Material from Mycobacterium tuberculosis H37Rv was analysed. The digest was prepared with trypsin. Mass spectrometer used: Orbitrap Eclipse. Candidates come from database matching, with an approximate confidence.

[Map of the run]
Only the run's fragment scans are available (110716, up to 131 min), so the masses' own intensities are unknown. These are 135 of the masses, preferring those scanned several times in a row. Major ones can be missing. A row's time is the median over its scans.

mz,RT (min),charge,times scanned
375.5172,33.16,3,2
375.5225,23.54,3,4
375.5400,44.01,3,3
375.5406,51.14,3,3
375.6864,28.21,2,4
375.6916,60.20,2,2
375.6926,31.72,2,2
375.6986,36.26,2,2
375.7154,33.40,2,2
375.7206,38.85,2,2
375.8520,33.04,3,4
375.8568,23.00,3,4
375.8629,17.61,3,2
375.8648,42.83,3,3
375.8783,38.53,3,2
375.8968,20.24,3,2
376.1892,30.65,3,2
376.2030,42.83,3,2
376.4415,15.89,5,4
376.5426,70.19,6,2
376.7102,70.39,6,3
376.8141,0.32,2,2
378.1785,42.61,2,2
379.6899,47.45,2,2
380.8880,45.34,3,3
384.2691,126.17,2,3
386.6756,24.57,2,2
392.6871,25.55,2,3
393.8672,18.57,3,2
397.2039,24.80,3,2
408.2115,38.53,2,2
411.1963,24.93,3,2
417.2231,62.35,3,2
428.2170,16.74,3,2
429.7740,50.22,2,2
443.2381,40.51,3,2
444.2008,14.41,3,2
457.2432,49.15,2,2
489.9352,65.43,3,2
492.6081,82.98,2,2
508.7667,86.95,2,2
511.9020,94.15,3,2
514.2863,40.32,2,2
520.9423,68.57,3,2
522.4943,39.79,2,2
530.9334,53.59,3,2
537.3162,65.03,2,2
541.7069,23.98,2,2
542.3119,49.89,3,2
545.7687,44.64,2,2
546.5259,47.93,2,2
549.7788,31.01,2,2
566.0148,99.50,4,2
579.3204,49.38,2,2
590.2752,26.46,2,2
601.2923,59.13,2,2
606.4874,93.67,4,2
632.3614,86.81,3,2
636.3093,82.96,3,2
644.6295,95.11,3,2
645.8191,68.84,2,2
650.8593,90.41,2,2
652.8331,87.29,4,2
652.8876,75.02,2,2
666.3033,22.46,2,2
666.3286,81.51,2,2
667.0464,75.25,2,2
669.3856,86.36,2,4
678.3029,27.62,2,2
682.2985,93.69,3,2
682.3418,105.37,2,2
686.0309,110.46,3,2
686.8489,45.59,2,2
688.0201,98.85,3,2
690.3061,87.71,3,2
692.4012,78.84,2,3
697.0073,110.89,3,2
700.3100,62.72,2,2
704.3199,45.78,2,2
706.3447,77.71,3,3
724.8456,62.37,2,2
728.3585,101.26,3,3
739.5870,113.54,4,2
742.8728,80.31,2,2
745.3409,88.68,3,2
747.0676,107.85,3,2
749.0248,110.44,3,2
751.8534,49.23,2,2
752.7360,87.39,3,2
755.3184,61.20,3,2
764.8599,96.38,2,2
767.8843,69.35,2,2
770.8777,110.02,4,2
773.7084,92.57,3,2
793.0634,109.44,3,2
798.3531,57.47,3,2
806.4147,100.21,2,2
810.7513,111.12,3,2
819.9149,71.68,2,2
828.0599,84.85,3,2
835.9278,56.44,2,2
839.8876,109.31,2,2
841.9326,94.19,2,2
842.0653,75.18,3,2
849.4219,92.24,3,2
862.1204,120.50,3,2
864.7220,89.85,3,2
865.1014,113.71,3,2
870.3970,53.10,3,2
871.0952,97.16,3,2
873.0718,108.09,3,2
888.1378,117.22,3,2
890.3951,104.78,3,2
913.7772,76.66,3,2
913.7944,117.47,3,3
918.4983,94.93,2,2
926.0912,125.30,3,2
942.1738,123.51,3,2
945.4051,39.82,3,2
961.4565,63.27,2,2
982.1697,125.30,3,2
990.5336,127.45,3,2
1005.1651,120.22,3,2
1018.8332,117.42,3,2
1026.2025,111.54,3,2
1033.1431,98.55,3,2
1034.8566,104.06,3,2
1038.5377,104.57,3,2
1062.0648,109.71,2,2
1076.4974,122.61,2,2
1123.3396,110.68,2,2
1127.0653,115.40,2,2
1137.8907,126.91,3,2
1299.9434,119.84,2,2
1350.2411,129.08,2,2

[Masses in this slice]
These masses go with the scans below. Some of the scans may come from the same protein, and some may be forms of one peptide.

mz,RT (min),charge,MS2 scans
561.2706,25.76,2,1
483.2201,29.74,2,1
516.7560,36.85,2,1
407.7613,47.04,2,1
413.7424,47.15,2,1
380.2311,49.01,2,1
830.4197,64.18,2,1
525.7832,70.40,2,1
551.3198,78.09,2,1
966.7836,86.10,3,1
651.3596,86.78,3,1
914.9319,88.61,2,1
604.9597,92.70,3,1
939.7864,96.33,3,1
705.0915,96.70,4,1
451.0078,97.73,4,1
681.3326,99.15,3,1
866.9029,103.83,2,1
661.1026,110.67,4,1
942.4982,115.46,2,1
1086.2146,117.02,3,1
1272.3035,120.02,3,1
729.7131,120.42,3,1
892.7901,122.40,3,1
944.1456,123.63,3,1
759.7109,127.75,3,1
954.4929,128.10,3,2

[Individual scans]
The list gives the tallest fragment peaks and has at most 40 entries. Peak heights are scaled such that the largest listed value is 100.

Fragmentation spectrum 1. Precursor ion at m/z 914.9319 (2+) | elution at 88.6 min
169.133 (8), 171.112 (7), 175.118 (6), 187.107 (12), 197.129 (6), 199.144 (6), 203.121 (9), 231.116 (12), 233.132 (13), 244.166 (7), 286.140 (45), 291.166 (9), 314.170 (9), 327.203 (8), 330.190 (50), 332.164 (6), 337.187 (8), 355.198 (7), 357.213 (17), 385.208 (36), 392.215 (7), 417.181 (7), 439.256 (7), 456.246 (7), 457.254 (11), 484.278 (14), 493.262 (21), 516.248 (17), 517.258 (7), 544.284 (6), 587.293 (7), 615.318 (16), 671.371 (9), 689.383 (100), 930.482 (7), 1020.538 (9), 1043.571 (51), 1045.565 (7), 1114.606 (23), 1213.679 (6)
Plausible peptides:
* M(+15.99)IATTC(+57.02)DAEQYLAAVR | tentative
Source protein: Conserved protein (Rv0455c, O53740), if the peptide is right
Fragment annotation:
| m/z | ion |
|---|---|
| 175.118 | y1 |
| 197.129 | b2-CH4SO |
| 233.132 | a2 |
| 332.164 | b3 |
| 516.248 | b5-H2O |
| 1020.538 | y9 |
Probably co-isolated: VADVVMVAPGSIPVTTSGK, 2+, precursor 914.50. Ions: b2 171.112, b3 286.140, y3 291.166, b4 385.208, y4 392.215, b5 484.278, y5 493.262, b6 615.318, y7 689.383, y11 1043.571, y12 1114.606, y13 1213.679

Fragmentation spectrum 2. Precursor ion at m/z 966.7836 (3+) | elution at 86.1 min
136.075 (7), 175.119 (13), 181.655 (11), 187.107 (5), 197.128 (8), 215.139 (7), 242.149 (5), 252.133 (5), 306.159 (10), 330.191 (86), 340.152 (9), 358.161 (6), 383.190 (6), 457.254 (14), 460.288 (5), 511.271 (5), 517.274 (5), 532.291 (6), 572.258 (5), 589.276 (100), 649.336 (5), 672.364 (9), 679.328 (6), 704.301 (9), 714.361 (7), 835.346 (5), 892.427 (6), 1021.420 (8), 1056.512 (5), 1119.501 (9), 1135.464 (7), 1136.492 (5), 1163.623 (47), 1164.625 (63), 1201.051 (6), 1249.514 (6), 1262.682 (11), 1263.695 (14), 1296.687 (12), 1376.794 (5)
Plausible peptides: no peptide assigned

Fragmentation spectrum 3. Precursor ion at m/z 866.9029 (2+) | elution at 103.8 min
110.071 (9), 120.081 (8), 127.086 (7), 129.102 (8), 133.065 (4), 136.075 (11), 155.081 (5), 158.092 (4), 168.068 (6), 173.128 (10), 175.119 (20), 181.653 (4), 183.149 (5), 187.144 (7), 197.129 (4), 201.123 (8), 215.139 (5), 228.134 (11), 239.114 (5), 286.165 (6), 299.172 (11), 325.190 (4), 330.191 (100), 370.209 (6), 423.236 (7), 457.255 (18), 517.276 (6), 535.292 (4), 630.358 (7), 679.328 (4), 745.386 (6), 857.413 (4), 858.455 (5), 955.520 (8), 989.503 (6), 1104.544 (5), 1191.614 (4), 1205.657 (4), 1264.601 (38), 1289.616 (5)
Plausible peptides:
* GPMGTGQDMLDLLGGDR | confident
Source protein: Adenylosuccinate lyase (purB, I6XWA1)
Fragment annotation:
| m/z | ion |
|---|---|
| 127.086 | a2 |
| 155.081 | b2 |
| 158.092 | y1-NH3 |
| 175.119 | y1 |
| 517.276 | y5 |
| 630.358 | y6 |
| 745.386 | y7 |
| 989.503 | y9 |
| 1104.544 | y10 |
| 1289.616 | y12 |
Probably co-isolated: VQAAVPFYGVYDFTR, 2+, precursor 866.94. Ions: b2 228.134, b3 299.172, b4 370.209, y3 423.236, y7 857.413, y10 1264.601

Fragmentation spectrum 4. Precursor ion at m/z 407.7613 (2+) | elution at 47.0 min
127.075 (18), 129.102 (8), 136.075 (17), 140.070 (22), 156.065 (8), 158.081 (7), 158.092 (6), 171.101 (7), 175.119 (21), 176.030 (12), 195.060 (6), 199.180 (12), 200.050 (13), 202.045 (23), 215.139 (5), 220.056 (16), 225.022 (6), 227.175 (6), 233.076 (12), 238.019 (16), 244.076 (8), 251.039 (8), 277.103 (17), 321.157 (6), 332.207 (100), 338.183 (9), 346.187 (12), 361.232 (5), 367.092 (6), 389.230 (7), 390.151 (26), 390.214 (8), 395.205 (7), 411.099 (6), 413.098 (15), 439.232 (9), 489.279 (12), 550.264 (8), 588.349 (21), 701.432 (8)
Plausible peptides:
* ILVTGGVR | leaning
* LLAQLTR | doubtful
Source protein: Adenosylcobinamide kinase (cobU, O53676), if the peptide is right
Fragment annotation under the best match:
| m/z | ion |
|---|---|
| 158.092 | y1-NH3 |
| 175.119 | y1 |
| 199.180 | a2 |
| 227.175 | b2 |
| 489.279 | y5 |
| 588.349 | y6 |
| 701.432 | y7 |

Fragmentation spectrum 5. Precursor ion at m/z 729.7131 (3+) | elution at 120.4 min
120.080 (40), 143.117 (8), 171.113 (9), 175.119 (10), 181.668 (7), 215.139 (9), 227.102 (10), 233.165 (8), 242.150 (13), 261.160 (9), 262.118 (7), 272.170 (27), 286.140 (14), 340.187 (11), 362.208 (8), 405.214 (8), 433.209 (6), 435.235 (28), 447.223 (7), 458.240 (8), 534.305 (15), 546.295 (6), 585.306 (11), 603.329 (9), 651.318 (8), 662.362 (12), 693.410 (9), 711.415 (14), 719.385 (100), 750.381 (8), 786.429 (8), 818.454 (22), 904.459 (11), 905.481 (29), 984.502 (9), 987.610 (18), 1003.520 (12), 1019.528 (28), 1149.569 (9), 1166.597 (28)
Plausible peptides:
* VADFLGFATVFNSVGQVYPR | confident
Source protein: Adenylosuccinate lyase (purB, I6XWA1)
Fragment annotation:
| m/z | ion |
|---|---|
| 120.080 | immonium F |
| 143.117 | a2 |
| 171.113 | b2 |
| 175.119 | y1 |
| 233.165 | internal-FL-CO |
| 261.160 | internal-FL |
| 262.118 | internal-FN |
| 272.170 | y2 |
| 286.140 | b3 |
| 405.214 | a4 |
| 433.209 | b4 |
| 435.235 | y3 |
| 447.223 | internal-ADFL |
| 534.305 | y4 |
| 546.295 | b5 |
| 585.306 | b6-H2O |
| 662.362 | y5 |
| 719.385 | y6 |
| 750.381 | b7 |
| 818.454 | y7 |
| 904.459 | b9-H2O |
| 905.481 | y8 |
| 1003.520 | b10-H2O |
| 1019.528 | y9 |
| 1149.569 | y10-NH3 |
| 1166.597 | y10 |

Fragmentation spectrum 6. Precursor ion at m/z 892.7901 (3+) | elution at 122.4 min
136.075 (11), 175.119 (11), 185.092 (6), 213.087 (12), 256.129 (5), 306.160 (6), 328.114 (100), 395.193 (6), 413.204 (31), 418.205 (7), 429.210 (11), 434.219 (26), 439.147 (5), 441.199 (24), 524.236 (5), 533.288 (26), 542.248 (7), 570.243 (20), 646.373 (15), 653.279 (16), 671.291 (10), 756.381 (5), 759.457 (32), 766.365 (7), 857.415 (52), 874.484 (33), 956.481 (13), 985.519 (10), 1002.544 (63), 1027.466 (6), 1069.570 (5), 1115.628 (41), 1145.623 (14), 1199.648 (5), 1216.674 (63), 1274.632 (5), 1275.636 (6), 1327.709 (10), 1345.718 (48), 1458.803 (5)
Plausible peptides:
* LFTAAIDEGLNEVAYIVPGLGDAGDR | tentative
Source protein: Uracil phosphoribosyltransferase (upp, P9WFF3), if the peptide is right
Fragment annotation:
| m/z | ion |
|---|---|
| 136.075 | immonium Y |
| 175.119 | y1 |
| 418.205 | y4 |
| 429.210 | y9++ |
| 857.415 | y9 |
| 956.481 | y10 |
| 1069.570 | y11 |
| 1274.632 | b12 |
| 1275.636 | b12 13C |

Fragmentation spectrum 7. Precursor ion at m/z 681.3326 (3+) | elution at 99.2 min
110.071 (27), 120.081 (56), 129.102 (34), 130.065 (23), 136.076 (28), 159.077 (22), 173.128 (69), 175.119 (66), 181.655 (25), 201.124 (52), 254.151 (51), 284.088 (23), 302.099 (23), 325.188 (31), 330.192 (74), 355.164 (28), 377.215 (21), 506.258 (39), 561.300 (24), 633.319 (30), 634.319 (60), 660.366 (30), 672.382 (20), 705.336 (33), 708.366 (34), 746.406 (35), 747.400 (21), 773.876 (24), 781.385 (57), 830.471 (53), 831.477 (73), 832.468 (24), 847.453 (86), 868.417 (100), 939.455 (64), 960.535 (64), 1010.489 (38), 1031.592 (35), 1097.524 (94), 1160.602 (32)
Plausible peptides:
* ASLATDSWLSAASFQETTR | confident
Source protein: DNA-directed RNA polymerase subunit beta' (rpoC, P9WGY7)
Fragment annotation:
| m/z | ion |
|---|---|
| 120.081 | immonium F |
| 159.077 | b2 |
| 173.128 | internal-SL-CO |
| 175.119 | y1 |
| 201.124 | internal-SL |
| 254.151 | b3-H2O |
| 325.188 | b4-H2O |
| 377.215 | y3 |
| 506.258 | y4 |
| 634.319 | y5 |
| 781.385 | y6 |
| 868.417 | y7 |
| 939.455 | y8 |
| 1010.489 | y9 |
| 1097.524 | y10 |

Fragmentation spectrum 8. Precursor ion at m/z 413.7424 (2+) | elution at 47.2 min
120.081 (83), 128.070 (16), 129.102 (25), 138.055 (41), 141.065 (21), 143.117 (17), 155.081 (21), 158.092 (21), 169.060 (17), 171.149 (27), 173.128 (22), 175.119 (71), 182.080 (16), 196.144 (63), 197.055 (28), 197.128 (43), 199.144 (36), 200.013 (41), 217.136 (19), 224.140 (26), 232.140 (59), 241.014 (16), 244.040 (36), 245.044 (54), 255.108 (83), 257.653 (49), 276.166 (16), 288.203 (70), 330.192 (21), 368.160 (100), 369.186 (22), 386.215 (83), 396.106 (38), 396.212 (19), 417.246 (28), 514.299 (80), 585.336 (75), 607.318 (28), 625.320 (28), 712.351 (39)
Plausible peptides:
* QLAPEIR | confident
Source protein: Tetratrico peptide repeat group 5 domain-containing protein (Rv1691, O33193)
Fragment annotation:
| m/z | ion |
|---|---|
| 158.092 | y1-NH3 |
| 175.119 | y1 |
| 224.140 | b2-H2O |
| 257.653 | y4++ |
| 288.203 | y2 |
| 417.246 | y3 |
| 514.299 | y4 |
| 585.336 | y5 |

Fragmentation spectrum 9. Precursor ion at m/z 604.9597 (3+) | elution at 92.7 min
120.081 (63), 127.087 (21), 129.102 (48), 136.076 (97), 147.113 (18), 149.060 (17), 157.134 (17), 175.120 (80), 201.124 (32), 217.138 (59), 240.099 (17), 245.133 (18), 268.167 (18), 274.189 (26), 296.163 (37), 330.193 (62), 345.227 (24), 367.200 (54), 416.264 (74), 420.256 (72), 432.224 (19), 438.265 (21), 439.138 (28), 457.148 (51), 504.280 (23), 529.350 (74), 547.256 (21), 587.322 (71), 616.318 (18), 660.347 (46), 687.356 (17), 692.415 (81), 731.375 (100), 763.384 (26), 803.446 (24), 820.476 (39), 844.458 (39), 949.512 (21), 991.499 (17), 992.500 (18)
Plausible peptides:
* MIATTC(+57.02)DAEQYLAAVR | confident
Source protein: Conserved protein (Rv0455c, O53740)
Fragment annotation:
| m/z | ion |
|---|---|
| 136.076 | immonium Y |
| 175.120 | y1 |
| 217.138 | a2 |
| 245.133 | b2 |
| 274.189 | y2 |
| 345.227 | y3 |
| 416.264 | y4 |
| 529.350 | y5 |
| 692.415 | y6 |
| 803.446 | y7-NH3 |
| 820.476 | y7 |
| 949.512 | y8 |

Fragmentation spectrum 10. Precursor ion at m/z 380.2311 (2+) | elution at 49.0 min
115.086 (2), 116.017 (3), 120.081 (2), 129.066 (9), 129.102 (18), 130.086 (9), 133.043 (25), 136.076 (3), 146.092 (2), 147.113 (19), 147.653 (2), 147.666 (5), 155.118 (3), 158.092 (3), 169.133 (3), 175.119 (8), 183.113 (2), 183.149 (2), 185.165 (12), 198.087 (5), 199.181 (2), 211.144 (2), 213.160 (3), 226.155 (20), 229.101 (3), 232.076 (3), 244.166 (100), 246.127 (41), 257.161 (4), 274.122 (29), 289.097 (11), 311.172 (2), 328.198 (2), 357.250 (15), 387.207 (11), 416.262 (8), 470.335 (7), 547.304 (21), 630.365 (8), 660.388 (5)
Plausible peptides:
* VLMAAVR | fairly confident
Source protein: Adenylosuccinate lyase (purB, I6XWA1)
Fragment annotation:
| m/z | ion |
|---|---|
| 158.092 | y1-NH3 |
| 175.119 | y1 |
| 185.165 | a2 |
| 213.160 | b2 |
| 257.161 | y2-NH3 |
| 328.198 | y3-NH3 |
| 416.262 | y4 |
| 547.304 | y5 |
| 660.388 | y6 |
Probably co-isolated: GAC(+57.02)LLPK, 2+, precursor 379.72. Ions: b2 129.066, y1 147.113, y2 244.166, b3 289.097, y3 357.250, y4 470.335, y5 630.365

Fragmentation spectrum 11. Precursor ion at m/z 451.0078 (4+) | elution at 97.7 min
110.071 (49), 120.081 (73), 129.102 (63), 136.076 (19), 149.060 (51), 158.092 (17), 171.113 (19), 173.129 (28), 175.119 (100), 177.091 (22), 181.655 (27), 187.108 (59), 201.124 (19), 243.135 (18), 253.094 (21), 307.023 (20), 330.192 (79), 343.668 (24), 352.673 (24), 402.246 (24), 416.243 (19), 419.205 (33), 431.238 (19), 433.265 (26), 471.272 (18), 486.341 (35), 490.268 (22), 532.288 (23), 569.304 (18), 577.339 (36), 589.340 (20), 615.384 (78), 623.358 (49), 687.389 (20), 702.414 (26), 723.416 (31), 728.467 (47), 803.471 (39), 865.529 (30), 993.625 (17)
Plausible peptides:
* AQGVSIHDKHIEVIVR | confident
Source protein: DNA-directed RNA polymerase subunit beta' (rpoC, P9WGY7)
Fragment annotation:
| m/z | ion |
|---|---|
| 110.071 | immonium H |
| 158.092 | y1-NH3 |
| 175.119 | y1 |
| 433.265 | y7++ |
| 486.341 | y4 |
| 615.384 | y5 |
| 623.358 | y10++ |
| 723.416 | y12++ |
| 728.467 | y6 |
| 865.529 | y7 |
| 993.625 | y8 |

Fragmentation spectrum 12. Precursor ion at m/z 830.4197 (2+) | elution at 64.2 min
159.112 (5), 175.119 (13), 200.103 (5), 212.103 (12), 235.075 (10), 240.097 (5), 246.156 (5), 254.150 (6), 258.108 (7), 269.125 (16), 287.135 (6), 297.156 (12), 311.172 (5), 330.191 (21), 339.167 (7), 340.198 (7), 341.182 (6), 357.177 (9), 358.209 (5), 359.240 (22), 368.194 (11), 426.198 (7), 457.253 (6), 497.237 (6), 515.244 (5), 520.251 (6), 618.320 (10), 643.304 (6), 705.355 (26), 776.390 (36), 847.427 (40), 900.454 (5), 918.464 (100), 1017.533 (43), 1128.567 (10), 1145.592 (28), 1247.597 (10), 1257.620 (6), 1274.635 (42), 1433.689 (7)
Plausible peptides:
* AGASVEQVAAASGSDIAR | confident
Source protein: Uncharacterized protein Rv0883c (Rv0883c, P9WKQ7)
Fragment annotation:
| m/z | ion |
|---|---|
| 175.119 | y1 |
| 200.103 | b3 |
| 240.097 | internal-EQ-H2O |
| 246.156 | y2 |
| 258.108 | internal-EQ |
| 269.125 | b4-H2O |
| 287.135 | b4 |
| 339.167 | internal-VEQ-H2O |
| 357.177 | internal-VEQ |
| 359.240 | y3 |
| 368.194 | b5-H2O |
| 497.237 | b6-H2O |
| 515.244 | b6 |
| 618.320 | y6 |
| 643.304 | b7 |
| 705.355 | y7 |
| 776.390 | y8 |
| 847.427 | y9 |
| 900.454 | y10-H2O |
| 918.464 | y10 |
| 1017.533 | y11 |
| 1128.567 | y12-NH3 |
| 1145.592 | y12 |
| 1274.635 | y13 |

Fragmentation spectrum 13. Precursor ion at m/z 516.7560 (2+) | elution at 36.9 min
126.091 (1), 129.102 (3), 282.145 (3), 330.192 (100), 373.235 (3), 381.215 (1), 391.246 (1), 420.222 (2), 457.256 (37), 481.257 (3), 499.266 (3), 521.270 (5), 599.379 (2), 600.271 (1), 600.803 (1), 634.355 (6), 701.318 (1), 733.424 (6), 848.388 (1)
Plausible peptides:
* IAFTAGHC(+57.02)R | fairly confident
Source protein: Uncharacterized protein Rv1815 (Rv1815, P9WLR9) (or a close relative)
Fragment annotation:
| m/z | ion |
|---|---|
| 600.271 | y5 |
| 701.318 | y6 |
| 848.388 | y7 |

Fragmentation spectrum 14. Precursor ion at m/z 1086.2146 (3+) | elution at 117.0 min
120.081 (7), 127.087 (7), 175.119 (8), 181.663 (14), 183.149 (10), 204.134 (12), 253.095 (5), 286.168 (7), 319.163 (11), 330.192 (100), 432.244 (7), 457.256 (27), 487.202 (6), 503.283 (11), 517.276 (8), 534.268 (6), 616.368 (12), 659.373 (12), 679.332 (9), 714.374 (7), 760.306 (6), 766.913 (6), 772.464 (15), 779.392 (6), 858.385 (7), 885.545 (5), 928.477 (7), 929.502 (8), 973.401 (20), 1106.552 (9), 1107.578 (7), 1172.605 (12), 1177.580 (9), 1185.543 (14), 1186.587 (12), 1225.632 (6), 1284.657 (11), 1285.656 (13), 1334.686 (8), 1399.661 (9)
Plausible peptides:
* DHTYGQGVDIVVDPIGGPTFDDALGVLAIDGK selected as M+2 | fairly confident
Source protein: Possible quinone oxidoreductase (NADPH:quinone oxidoreductase) (Zeta-crystallin) (Rv0149, P96826)
Fragment annotation:
| m/z | ion |
|---|---|
| 120.081 | immonium F |
| 204.134 | y2 |
| 253.095 | b2 |
| 319.163 | y3 |
| 432.244 | y4 |
| 487.202 | b9++ |
| 503.283 | y5 |
| 616.368 | y6 |
| 772.464 | y8 |
| 858.385 | b8 |
| 885.545 | y9 |
| 928.477 | y19++ |
| 973.401 | b9 |
| 1185.543 | b11 |
| 1399.661 | b13 |

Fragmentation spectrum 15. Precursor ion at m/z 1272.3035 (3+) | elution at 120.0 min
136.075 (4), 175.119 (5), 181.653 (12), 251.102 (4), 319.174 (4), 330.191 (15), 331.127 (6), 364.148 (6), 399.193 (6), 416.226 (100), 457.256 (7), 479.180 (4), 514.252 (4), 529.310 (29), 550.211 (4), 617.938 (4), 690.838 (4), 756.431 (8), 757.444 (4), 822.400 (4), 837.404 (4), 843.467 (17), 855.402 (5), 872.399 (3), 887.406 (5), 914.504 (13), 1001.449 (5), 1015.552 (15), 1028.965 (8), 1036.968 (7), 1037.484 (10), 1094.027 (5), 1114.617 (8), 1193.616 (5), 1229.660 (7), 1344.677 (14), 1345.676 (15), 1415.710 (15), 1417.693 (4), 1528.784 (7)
Plausible peptides:
* DNTPSGSTVATHELIADYEAIVLADDVTASNILPSGR selected as M+2 | fairly confident
Source protein: Uncharacterized protein Rv1815 (Rv1815, P9WLR9) (or a close relative)
Fragment annotation:
| m/z | ion |
|---|---|
| 136.075 | immonium Y |
| 175.119 | y1 |
| 319.174 | y3 |
| 331.127 | b3 |
| 364.148 | internal-YEA |
| 399.193 | y4-NH3 |
| 416.226 | y4 |
| 479.180 | internal-ADYE |
| 529.310 | y5 |
| 756.431 | y7 |
| 843.467 | y8 |
| 855.402 | b17++ |
| 914.504 | y9 |
| 1001.449 | b19++ |
| 1015.552 | y10 |
| 1036.968 | b20++ |
| 1114.617 | y11 |
| 1193.616 | y23-NH3++ |
| 1229.660 | y12 |
| 1344.677 | y13 |
| 1345.676 | y13 13C |
| 1415.710 | y14 |
| 1528.784 | y15 |

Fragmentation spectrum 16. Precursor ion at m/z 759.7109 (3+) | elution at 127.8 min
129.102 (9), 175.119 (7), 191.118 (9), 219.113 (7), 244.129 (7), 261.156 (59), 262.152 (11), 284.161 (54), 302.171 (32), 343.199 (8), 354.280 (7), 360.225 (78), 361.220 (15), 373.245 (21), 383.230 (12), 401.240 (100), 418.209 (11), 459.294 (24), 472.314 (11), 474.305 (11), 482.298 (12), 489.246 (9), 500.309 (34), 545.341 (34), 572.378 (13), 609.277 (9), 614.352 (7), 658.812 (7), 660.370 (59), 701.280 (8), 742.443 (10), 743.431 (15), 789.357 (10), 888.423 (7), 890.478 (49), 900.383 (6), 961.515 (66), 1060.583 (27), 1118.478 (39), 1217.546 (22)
Plausible peptides:
* AFAGAAGDQVDDVVAMVDALVSR | confident
Source protein: Adenylosuccinate lyase (purB, I6XWA1)
Fragment annotation:
| m/z | ion |
|---|---|
| 175.119 | y1 |
| 191.118 | a2 |
| 219.113 | b2 |
| 262.152 | y2 |
| 361.220 | y3 |
| 418.209 | b5 |
| 474.305 | y4 |
| 489.246 | b6 |
| 545.341 | y5 |
| 660.370 | y6 |
| 789.357 | b9 |
| 888.423 | b10 |
| 890.478 | y8 |
| 961.515 | y9 |
| 1060.583 | y10 |
| 1118.478 | b12 |
| 1217.546 | b13 |

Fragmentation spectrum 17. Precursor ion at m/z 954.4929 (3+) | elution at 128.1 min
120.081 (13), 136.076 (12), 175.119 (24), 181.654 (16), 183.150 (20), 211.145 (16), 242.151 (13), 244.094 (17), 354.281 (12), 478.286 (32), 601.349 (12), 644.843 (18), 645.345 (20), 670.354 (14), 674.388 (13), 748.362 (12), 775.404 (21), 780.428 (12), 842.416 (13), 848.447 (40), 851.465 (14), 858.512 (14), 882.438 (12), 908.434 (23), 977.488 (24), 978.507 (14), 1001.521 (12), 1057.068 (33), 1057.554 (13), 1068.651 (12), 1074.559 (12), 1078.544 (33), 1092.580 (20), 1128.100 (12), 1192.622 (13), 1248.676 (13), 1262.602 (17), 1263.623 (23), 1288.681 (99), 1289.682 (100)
Plausible peptides:
* EGAIDYVASLGADVVLPLTEGW(+3.99)AQQVR | tentative
Source protein: Possible quinone oxidoreductase (NADPH:quinone oxidoreductase) (Zeta-crystallin) (Rv0149, P96826), if the peptide is right
Fragment annotation:
| m/z | ion |
|---|---|
| 136.076 | immonium Y |
| 175.119 | y1 |
| 242.151 | internal-GAI |
| 244.094 | internal-GAD |
| 601.349 | y5 |
| 644.843 | y11++ |
| 645.345 | y11++ 13C |
| 748.362 | b7 |
| 848.447 | y7 |
| 977.488 | y8 |
| 1078.544 | y9 |
| 1262.602 | b13 |
| 1288.681 | y11 |
| 1289.682 | y11 13C |

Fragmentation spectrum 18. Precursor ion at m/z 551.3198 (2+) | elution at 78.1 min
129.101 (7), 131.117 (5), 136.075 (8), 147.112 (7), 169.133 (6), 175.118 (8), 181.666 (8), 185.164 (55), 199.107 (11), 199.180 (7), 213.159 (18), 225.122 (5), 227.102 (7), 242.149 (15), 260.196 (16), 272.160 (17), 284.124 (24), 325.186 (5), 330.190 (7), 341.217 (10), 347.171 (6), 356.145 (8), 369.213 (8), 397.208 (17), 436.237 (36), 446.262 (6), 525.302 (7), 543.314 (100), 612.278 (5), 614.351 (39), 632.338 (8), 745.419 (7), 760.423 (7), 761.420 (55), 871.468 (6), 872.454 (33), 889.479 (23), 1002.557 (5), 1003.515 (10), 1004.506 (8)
Plausible peptides:
* VLQFAPGELK | confident
Source protein: Lipoprotein LpqN (lpqN, O53780)
Fragment annotation:
| m/z | ion |
|---|---|
| 129.101 | y1-H2O |
| 147.112 | y1 |
| 185.164 | a2 |
| 213.159 | b2 |
| 242.149 | internal-LQ |
| 260.196 | y2 |
| 272.160 | y5++ |
| 284.124 | internal-PGE |
| 341.217 | b3 |
| 347.171 | internal-QFA |
| 397.208 | internal-PGEL |
| 436.237 | y8-H2O++ |
| 446.262 | y4 |
| 525.302 | y5-H2O |
| 543.314 | y5 |
| 614.351 | y6 |
| 761.420 | y7 |
| 871.468 | y8-H2O |
| 872.454 | y8-NH3 |
| 889.479 | y8 |
| 1002.557 | y9 |

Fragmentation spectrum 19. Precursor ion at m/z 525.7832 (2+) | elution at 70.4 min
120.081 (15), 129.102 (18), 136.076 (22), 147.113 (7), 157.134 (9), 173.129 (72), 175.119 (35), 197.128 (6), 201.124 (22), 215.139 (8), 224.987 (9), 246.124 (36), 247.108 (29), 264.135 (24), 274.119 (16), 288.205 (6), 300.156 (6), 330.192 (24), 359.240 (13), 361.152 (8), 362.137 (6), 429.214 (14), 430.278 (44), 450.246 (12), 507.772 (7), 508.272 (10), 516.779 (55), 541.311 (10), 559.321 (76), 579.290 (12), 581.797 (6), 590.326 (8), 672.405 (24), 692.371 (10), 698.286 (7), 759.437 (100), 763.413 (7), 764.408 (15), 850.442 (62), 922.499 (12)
Plausible peptides:
* TVSALEGAFR | confident
Source protein: Uncharacterized protein (Rv1048c, P96353)
Fragment annotation:
| m/z | ion |
|---|---|
| 120.081 | immonium F |
| 173.129 | a2 |
| 175.119 | y1 |
| 201.124 | b2 |
| 300.156 | internal-LEG |
| 450.246 | y4 |
| 516.779 | precursor-H2O++ |
| 579.290 | y5 |
| 692.371 | y6 |
| 763.413 | y7 |
| 850.442 | y8 |

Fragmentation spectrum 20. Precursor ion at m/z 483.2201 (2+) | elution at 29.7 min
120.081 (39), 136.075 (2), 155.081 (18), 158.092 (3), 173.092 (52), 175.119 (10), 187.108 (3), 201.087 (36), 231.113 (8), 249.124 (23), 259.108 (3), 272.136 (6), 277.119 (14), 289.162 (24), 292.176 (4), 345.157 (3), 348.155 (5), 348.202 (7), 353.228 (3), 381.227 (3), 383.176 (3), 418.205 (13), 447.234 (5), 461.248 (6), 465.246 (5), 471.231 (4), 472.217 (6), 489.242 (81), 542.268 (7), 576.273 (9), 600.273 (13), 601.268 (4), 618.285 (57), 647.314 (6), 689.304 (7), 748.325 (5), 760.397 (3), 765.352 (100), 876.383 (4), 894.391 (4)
Plausible peptides:
* AEFEAENR | confident
Source protein: DNA-directed RNA polymerase subunit beta' (rpoC, P9WGY7)
Fragment annotation:
| m/z | ion |
|---|---|
| 120.081 | immonium F |
| 158.092 | y1-NH3 |
| 173.092 | a2 |
| 175.119 | y1 |
| 201.087 | b2 |
| 249.124 | internal-EF-CO |
| 259.108 | internal-EF-H2O |
| 272.136 | y2-NH3 |
| 277.119 | internal-EF |
| 289.162 | y2 |
| 348.155 | b3 |
| 383.176 | y6++ |
| 418.205 | y3 |
| 471.231 | y4-H2O |
| 472.217 | y4-NH3 |
| 489.242 | y4 |
| 600.273 | y5-H2O |
| 618.285 | y5 |
| 748.325 | y6-NH3 |
| 765.352 | y6 |
| 876.383 | y7-H2O |
| 894.391 | y7 |
Probably co-isolated: QRADAM(+15.99)LADAQSR, 3+, precursor 483.57. Ions: y4 461.248, b5 542.268, y5 576.273, y6 647.314, b6 689.304, y7 760.397

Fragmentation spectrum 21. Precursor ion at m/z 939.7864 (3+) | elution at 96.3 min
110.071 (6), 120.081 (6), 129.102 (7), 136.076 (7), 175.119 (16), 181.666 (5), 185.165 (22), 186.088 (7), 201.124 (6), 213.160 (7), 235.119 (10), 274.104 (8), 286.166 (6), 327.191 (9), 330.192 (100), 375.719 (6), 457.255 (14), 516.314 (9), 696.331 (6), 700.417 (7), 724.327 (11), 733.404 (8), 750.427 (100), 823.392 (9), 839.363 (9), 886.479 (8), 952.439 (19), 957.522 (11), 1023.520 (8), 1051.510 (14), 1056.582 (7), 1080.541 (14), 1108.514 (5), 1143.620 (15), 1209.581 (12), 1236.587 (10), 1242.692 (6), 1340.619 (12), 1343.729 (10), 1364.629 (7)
Plausible peptides:
* VLSDGDHVEVGQQLMEGSADPHEVLR | confident
Source protein: DNA-directed RNA polymerase subunit beta' (rpoC, P9WGY7)
Fragment annotation:
| m/z | ion |
|---|---|
| 110.071 | immonium H |
| 175.119 | y1 |
| 185.165 | a2 |
| 186.088 | internal-GQ |
| 201.124 | internal-LS |
| 213.160 | b2 |
| 235.119 | internal-PH |
| 274.104 | internal-EGS |
| 327.191 | y5++ |
| 375.719 | y6++ |
| 516.314 | y4 |
| 696.331 | a7 |
| 724.327 | b7 |
| 733.404 | y6-NH3 |
| 750.427 | y6 |
| 823.392 | b8 |
| 952.439 | b9 |
| 1023.520 | y9 |
| 1051.510 | b10 |
| 1080.541 | y10 |
| 1108.514 | b11 |
| 1209.581 | y11 |
| 1236.587 | b12 |
| 1340.619 | y12 |
| 1364.629 | b13 |

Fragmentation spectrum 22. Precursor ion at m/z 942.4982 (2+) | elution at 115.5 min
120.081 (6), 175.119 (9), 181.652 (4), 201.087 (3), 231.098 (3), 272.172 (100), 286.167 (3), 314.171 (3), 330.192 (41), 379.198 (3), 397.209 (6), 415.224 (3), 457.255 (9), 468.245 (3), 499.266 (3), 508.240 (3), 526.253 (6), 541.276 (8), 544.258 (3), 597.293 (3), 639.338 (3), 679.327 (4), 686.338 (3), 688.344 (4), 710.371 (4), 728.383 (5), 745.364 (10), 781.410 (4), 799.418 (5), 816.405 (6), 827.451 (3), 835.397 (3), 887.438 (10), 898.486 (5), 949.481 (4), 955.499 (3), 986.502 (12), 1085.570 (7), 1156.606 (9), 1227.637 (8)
Plausible peptides:
* EALTELAAVVAAGFPGDPR | confident
Source protein: Conserved protein (Rv0530, O06396)
Fragment annotation:
| m/z | ion |
|---|---|
| 120.081 | immonium F |
| 175.119 | y1 |
| 201.087 | b2 |
| 231.098 | internal-TE |
| 272.172 | y2 |
| 314.171 | b3 |
| 397.209 | b4-H2O |
| 415.224 | b4 |
| 526.253 | b5-H2O |
| 541.276 | y5 |
| 544.258 | b5 |
| 639.338 | b6-H2O |
| 688.344 | y6 |
| 710.371 | b7-H2O |
| 728.383 | b7 |
| 745.364 | y7 |
| 781.410 | b8-H2O |
| 799.418 | b8 |
| 816.405 | y8 |
| 887.438 | y9 |
| 898.486 | b9 |
| 986.502 | y10 |
| 1085.570 | y11 |
| 1156.606 | y12 |
| 1227.637 | y13 |

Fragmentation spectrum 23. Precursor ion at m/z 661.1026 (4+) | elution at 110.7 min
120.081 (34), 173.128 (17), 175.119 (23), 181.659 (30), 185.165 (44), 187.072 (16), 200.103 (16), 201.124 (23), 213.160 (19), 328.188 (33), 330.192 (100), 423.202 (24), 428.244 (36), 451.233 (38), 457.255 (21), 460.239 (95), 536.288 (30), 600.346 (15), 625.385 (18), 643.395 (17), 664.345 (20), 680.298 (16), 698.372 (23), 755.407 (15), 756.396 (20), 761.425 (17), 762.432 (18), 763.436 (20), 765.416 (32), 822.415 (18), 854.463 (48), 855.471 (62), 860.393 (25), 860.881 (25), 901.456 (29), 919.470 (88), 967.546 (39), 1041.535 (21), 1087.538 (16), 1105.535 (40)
Plausible peptides:
* LVDIGEAVGIVAAQSIGEPGTQLTM(+15.99)R | fairly confident
Source protein: DNA-directed RNA polymerase subunit beta' (rpoC, P9WGY7)
Fragment annotation:
| m/z | ion |
|---|---|
| 173.128 | internal-SI-CO |
| 175.119 | y1 |
| 185.165 | a2 |
| 187.072 | internal-GE |
| 200.103 | internal-AQ |
| 201.124 | internal-SI |
| 213.160 | b2 |
| 328.188 | b3 |
| 423.202 | y3 |
| 451.233 | y8-H2O++ |
| 460.239 | y8++ |
| 536.288 | y4 |
| 600.346 | y5-CH4SO |
| 664.345 | y5 |
| 698.372 | b7 |
| 822.415 | y7 |
| 854.463 | b9 |
| 855.471 | y8-CH4SO |
| 901.456 | y8-H2O |
| 919.470 | y8 |
| 967.546 | b10 |
| 1041.535 | y10-CH4SO |
| 1105.535 | y10 |

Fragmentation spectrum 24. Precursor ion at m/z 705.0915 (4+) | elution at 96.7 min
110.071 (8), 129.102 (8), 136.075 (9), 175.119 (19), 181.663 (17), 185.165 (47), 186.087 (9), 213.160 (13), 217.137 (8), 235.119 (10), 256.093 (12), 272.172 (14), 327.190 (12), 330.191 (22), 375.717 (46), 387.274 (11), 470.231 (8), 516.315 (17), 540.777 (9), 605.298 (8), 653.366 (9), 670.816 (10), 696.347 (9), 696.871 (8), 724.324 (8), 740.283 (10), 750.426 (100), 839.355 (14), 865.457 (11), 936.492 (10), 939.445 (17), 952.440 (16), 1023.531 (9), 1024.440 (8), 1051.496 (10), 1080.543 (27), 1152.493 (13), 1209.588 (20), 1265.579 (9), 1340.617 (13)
The same neutral mass as scan 21, at another charge and at about the same time. Recurring here: that scan's y4, y5++, y6, y6++, y9, y10, y11 and y12.
Plausible peptides:
* VLSDGDHVEVGQQLMEGSADPHEVLR | confident
Source protein: DNA-directed RNA polymerase subunit beta' (rpoC, P9WGY7)
Fragment annotation:
| m/z | ion |
|---|---|
| 110.071 | immonium H |
| 175.119 | y1 |
| 185.165 | a2 |
| 186.087 | internal-GQ |
| 213.160 | b2 |
| 235.119 | internal-PH |
| 327.190 | y5++ |
| 375.717 | y6++ |
| 387.274 | y3 |
| 516.315 | y4 |
| 540.777 | y10++ |
| 605.298 | y11++ |
| 653.366 | y5 |
| 670.816 | y12++ |
| 724.324 | b7 |
| 750.426 | y6 |
| 865.457 | y7 |
| 936.492 | y8 |
| 952.440 | b9 |
| 1023.531 | y9 |
| 1051.496 | b10 |
| 1080.543 | y10 |
| 1209.588 | y11 |
| 1265.579 | b24++ |
| 1340.617 | y12 |

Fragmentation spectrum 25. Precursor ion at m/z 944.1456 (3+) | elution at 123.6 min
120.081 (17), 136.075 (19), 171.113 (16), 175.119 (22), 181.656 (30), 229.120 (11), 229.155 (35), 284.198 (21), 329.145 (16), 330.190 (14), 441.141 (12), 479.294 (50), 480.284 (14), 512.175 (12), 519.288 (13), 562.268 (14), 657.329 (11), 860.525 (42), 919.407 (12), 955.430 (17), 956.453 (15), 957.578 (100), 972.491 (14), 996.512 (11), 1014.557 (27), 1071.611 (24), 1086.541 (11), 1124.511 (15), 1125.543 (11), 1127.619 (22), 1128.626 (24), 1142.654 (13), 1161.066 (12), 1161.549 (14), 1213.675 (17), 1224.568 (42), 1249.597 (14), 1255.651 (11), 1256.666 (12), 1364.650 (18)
Plausible peptides:
* SPVELDDAGAVSLLVNYNTMYFALAR selected as M+1 | tentative
Source protein: Possible quinone oxidoreductase (NADPH:quinone oxidoreductase) (Zeta-crystallin) (Rv0149, P96826), if the peptide is right
Fragment annotation:
| m/z | ion |
|---|---|
| 120.081 | immonium F |
| 136.075 | immonium Y |
| 175.119 | y1 |
| 955.430 | b10 |
| 972.491 | y8 |
| 1086.541 | y9 |
| 1249.597 | y10 |

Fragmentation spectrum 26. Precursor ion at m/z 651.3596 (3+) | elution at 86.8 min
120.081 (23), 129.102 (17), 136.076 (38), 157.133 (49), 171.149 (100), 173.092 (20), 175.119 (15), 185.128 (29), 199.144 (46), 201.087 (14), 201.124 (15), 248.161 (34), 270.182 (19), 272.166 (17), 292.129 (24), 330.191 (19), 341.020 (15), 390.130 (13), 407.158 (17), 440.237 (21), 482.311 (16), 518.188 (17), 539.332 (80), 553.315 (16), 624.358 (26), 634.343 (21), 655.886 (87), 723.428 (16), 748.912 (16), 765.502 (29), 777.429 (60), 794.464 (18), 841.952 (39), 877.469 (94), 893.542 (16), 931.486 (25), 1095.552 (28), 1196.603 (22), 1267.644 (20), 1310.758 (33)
Plausible peptides:
* VVAEGGEPAAGRPVLMGITK | fairly confident
Source protein: DNA-directed RNA polymerase subunit beta' (rpoC, P9WGY7)
Fragment annotation:
| m/z | ion |
|---|---|
| 129.102 | y1-H2O |
| 171.149 | a2 |
| 173.092 | internal-AE-CO |
| 199.144 | b2 |
| 201.087 | internal-AE |
| 201.124 | y4-NH3++ |
| 248.161 | y2 |
| 270.182 | b3 |
| 655.886 | y13++ |
| 748.912 | y15++ |
| 777.429 | y16++ |
| 841.952 | y17++ |
| 877.469 | y18++ |
| 1310.758 | y13 |

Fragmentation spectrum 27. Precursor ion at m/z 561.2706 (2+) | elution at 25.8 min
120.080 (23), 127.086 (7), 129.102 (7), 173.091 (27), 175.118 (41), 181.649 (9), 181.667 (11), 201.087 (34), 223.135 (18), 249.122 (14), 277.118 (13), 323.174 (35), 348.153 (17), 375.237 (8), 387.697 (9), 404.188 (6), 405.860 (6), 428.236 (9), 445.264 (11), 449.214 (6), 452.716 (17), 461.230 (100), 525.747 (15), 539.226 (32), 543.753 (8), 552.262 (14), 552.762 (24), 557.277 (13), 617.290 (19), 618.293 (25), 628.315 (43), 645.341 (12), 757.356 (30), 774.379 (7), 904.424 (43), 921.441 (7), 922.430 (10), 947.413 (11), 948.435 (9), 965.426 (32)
Compared with scan 20, this peptide measures about 156.10 Da heavier. The peaks in common include scan 20's b2, b3 and y1. Moved by the same mass, divided by the ion's charge: that scan's y2 to 445.264 (y3 here), y4 to 645.341 (y5 here), y5 to 774.379 (y6 here), y6 to 921.441 (y7 here), y6++ to 461.230 (y7++ here).
Plausible peptides:
* AEFEAENRR | confident
Source protein: DNA-directed RNA polymerase subunit beta' (rpoC, P9WGY7)
Fragment annotation:
| m/z | ion |
|---|---|
| 120.080 | immonium F |
| 173.091 | a2 |
| 175.118 | y1 |
| 201.087 | b2 |
| 249.122 | internal-EF-CO |
| 277.118 | internal-EF |
| 323.174 | y5++ |
| 348.153 | b3 |
| 387.697 | y6++ |
| 428.236 | y3-NH3 |
| 445.264 | y3 |
| 452.716 | y7-NH3++ |
| 461.230 | y7++ |
| 525.747 | y8++ |
| 552.262 | precursor-H2O++ |
| 552.762 | precursor-NH3++ |
| 557.277 | y4-NH3 |
| 628.315 | y5-NH3 |
| 645.341 | y5 |
| 757.356 | y6-NH3 |
| 774.379 | y6 |
| 904.424 | y7-NH3 |
| 921.441 | y7 |
| 947.413 | b8 |

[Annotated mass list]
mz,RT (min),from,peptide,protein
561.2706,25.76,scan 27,AEFEAENRR,rpoC
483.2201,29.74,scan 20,AEFEAENR,rpoC
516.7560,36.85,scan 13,IAFTAGHC(+57.02)R,Rv1815 (or a close relative)
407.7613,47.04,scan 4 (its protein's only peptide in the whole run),ILVTGGVR (uncertain),"cobU, if the peptide is right (rests on one peptide)"
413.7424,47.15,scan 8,QLAPEIR,Tetratrico peptide repeat group 5 domain-containing protein (O33193)
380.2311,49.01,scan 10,VLMAAVR,purB
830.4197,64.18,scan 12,AGASVEQVAAASGSDIAR,Rv0883c
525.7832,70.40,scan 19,TVSALEGAFR,Uncharacterized protein (P96353)
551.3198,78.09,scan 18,VLQFAPGELK,lpqN
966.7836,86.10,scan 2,unknown,-
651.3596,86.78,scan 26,VVAEGGEPAAGRPVLMGITK,rpoC
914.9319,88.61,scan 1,M(+15.99)IATTC(+57.02)DAEQYLAAVR (uncertain),"Conserved protein (O53740), if the peptide is right"
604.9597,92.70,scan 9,MIATTC(+57.02)DAEQYLAAVR,Conserved protein (O53740)
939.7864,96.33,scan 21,VLSDGDHVEVGQQLMEGSADPHEVLR,rpoC
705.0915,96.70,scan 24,VLSDGDHVEVGQQLMEGSADPHEVLR,rpoC
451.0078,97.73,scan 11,AQGVSIHDKHIEVIVR,rpoC
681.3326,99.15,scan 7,ASLATDSWLSAASFQETTR,rpoC
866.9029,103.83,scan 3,GPMGTGQDMLDLLGGDR,purB
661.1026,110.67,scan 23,LVDIGEAVGIVAAQSIGEPGTQLTM(+15.99)R,rpoC
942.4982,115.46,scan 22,EALTELAAVVAAGFPGDPR,Conserved protein (O06396)
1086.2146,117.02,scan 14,DHTYGQGVDIVVDPIGGPTFDDALGVLAIDGK selected as M+2,Possible quinone oxidoreductase (NADPH:quinone oxidoreductase) (Zeta-crystallin) (P96826)
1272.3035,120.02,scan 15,DNTPSGSTVATHELIADYEAIVLADDVTASNILPSGR selected as M+2,Rv1815 (or a close relative)
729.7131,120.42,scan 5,VADFLGFATVFNSVGQVYPR,purB
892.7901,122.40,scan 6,LFTAAIDEGLNEVAYIVPGLGDAGDR (uncertain),"upp, if the peptide is right"
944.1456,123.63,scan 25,SPVELDDAGAVSLLVNYNTMYFALAR selected as M+1 (uncertain),"Possible quinone oxidoreductase (NADPH:quinone oxidoreductase) (Zeta-crystallin) (P96826), if the peptide is right"
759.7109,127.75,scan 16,AFAGAAGDQVDDVVAMVDALVSR,purB
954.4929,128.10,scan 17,EGAIDYVASLGADVVLPLTEGW(+3.99)AQQVR (only a guess),"Possible quinone oxidoreductase (NADPH:quinone oxidoreductase) (Zeta-crystallin) (P96826), if the peptide is right"

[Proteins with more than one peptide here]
- Scans 3, 5, 10 and 16: 4 peptides of Adenylosuccinate lyase (purB, I6XWA1). These scans cover residues 188-204, 214-233, 373-379 and 437-459 of its 472 residues.
- Scans 7, 11, 20, 21, 23, 24, 26 and 27: 7 peptides of DNA-directed RNA polymerase subunit beta' (rpoC, P9WGY7). These scans cover residues 988-1013, 1098-1123, 1144-1159 and 1184-1231 of its 1316 residues.
- Scans 13 and 15: 2 peptides of Uncharacterized protein Rv1815 (Rv1815, P9WLR9). These scans cover residues 56-64 and 85-121 of its 221 residues. Each could also come from a close relative.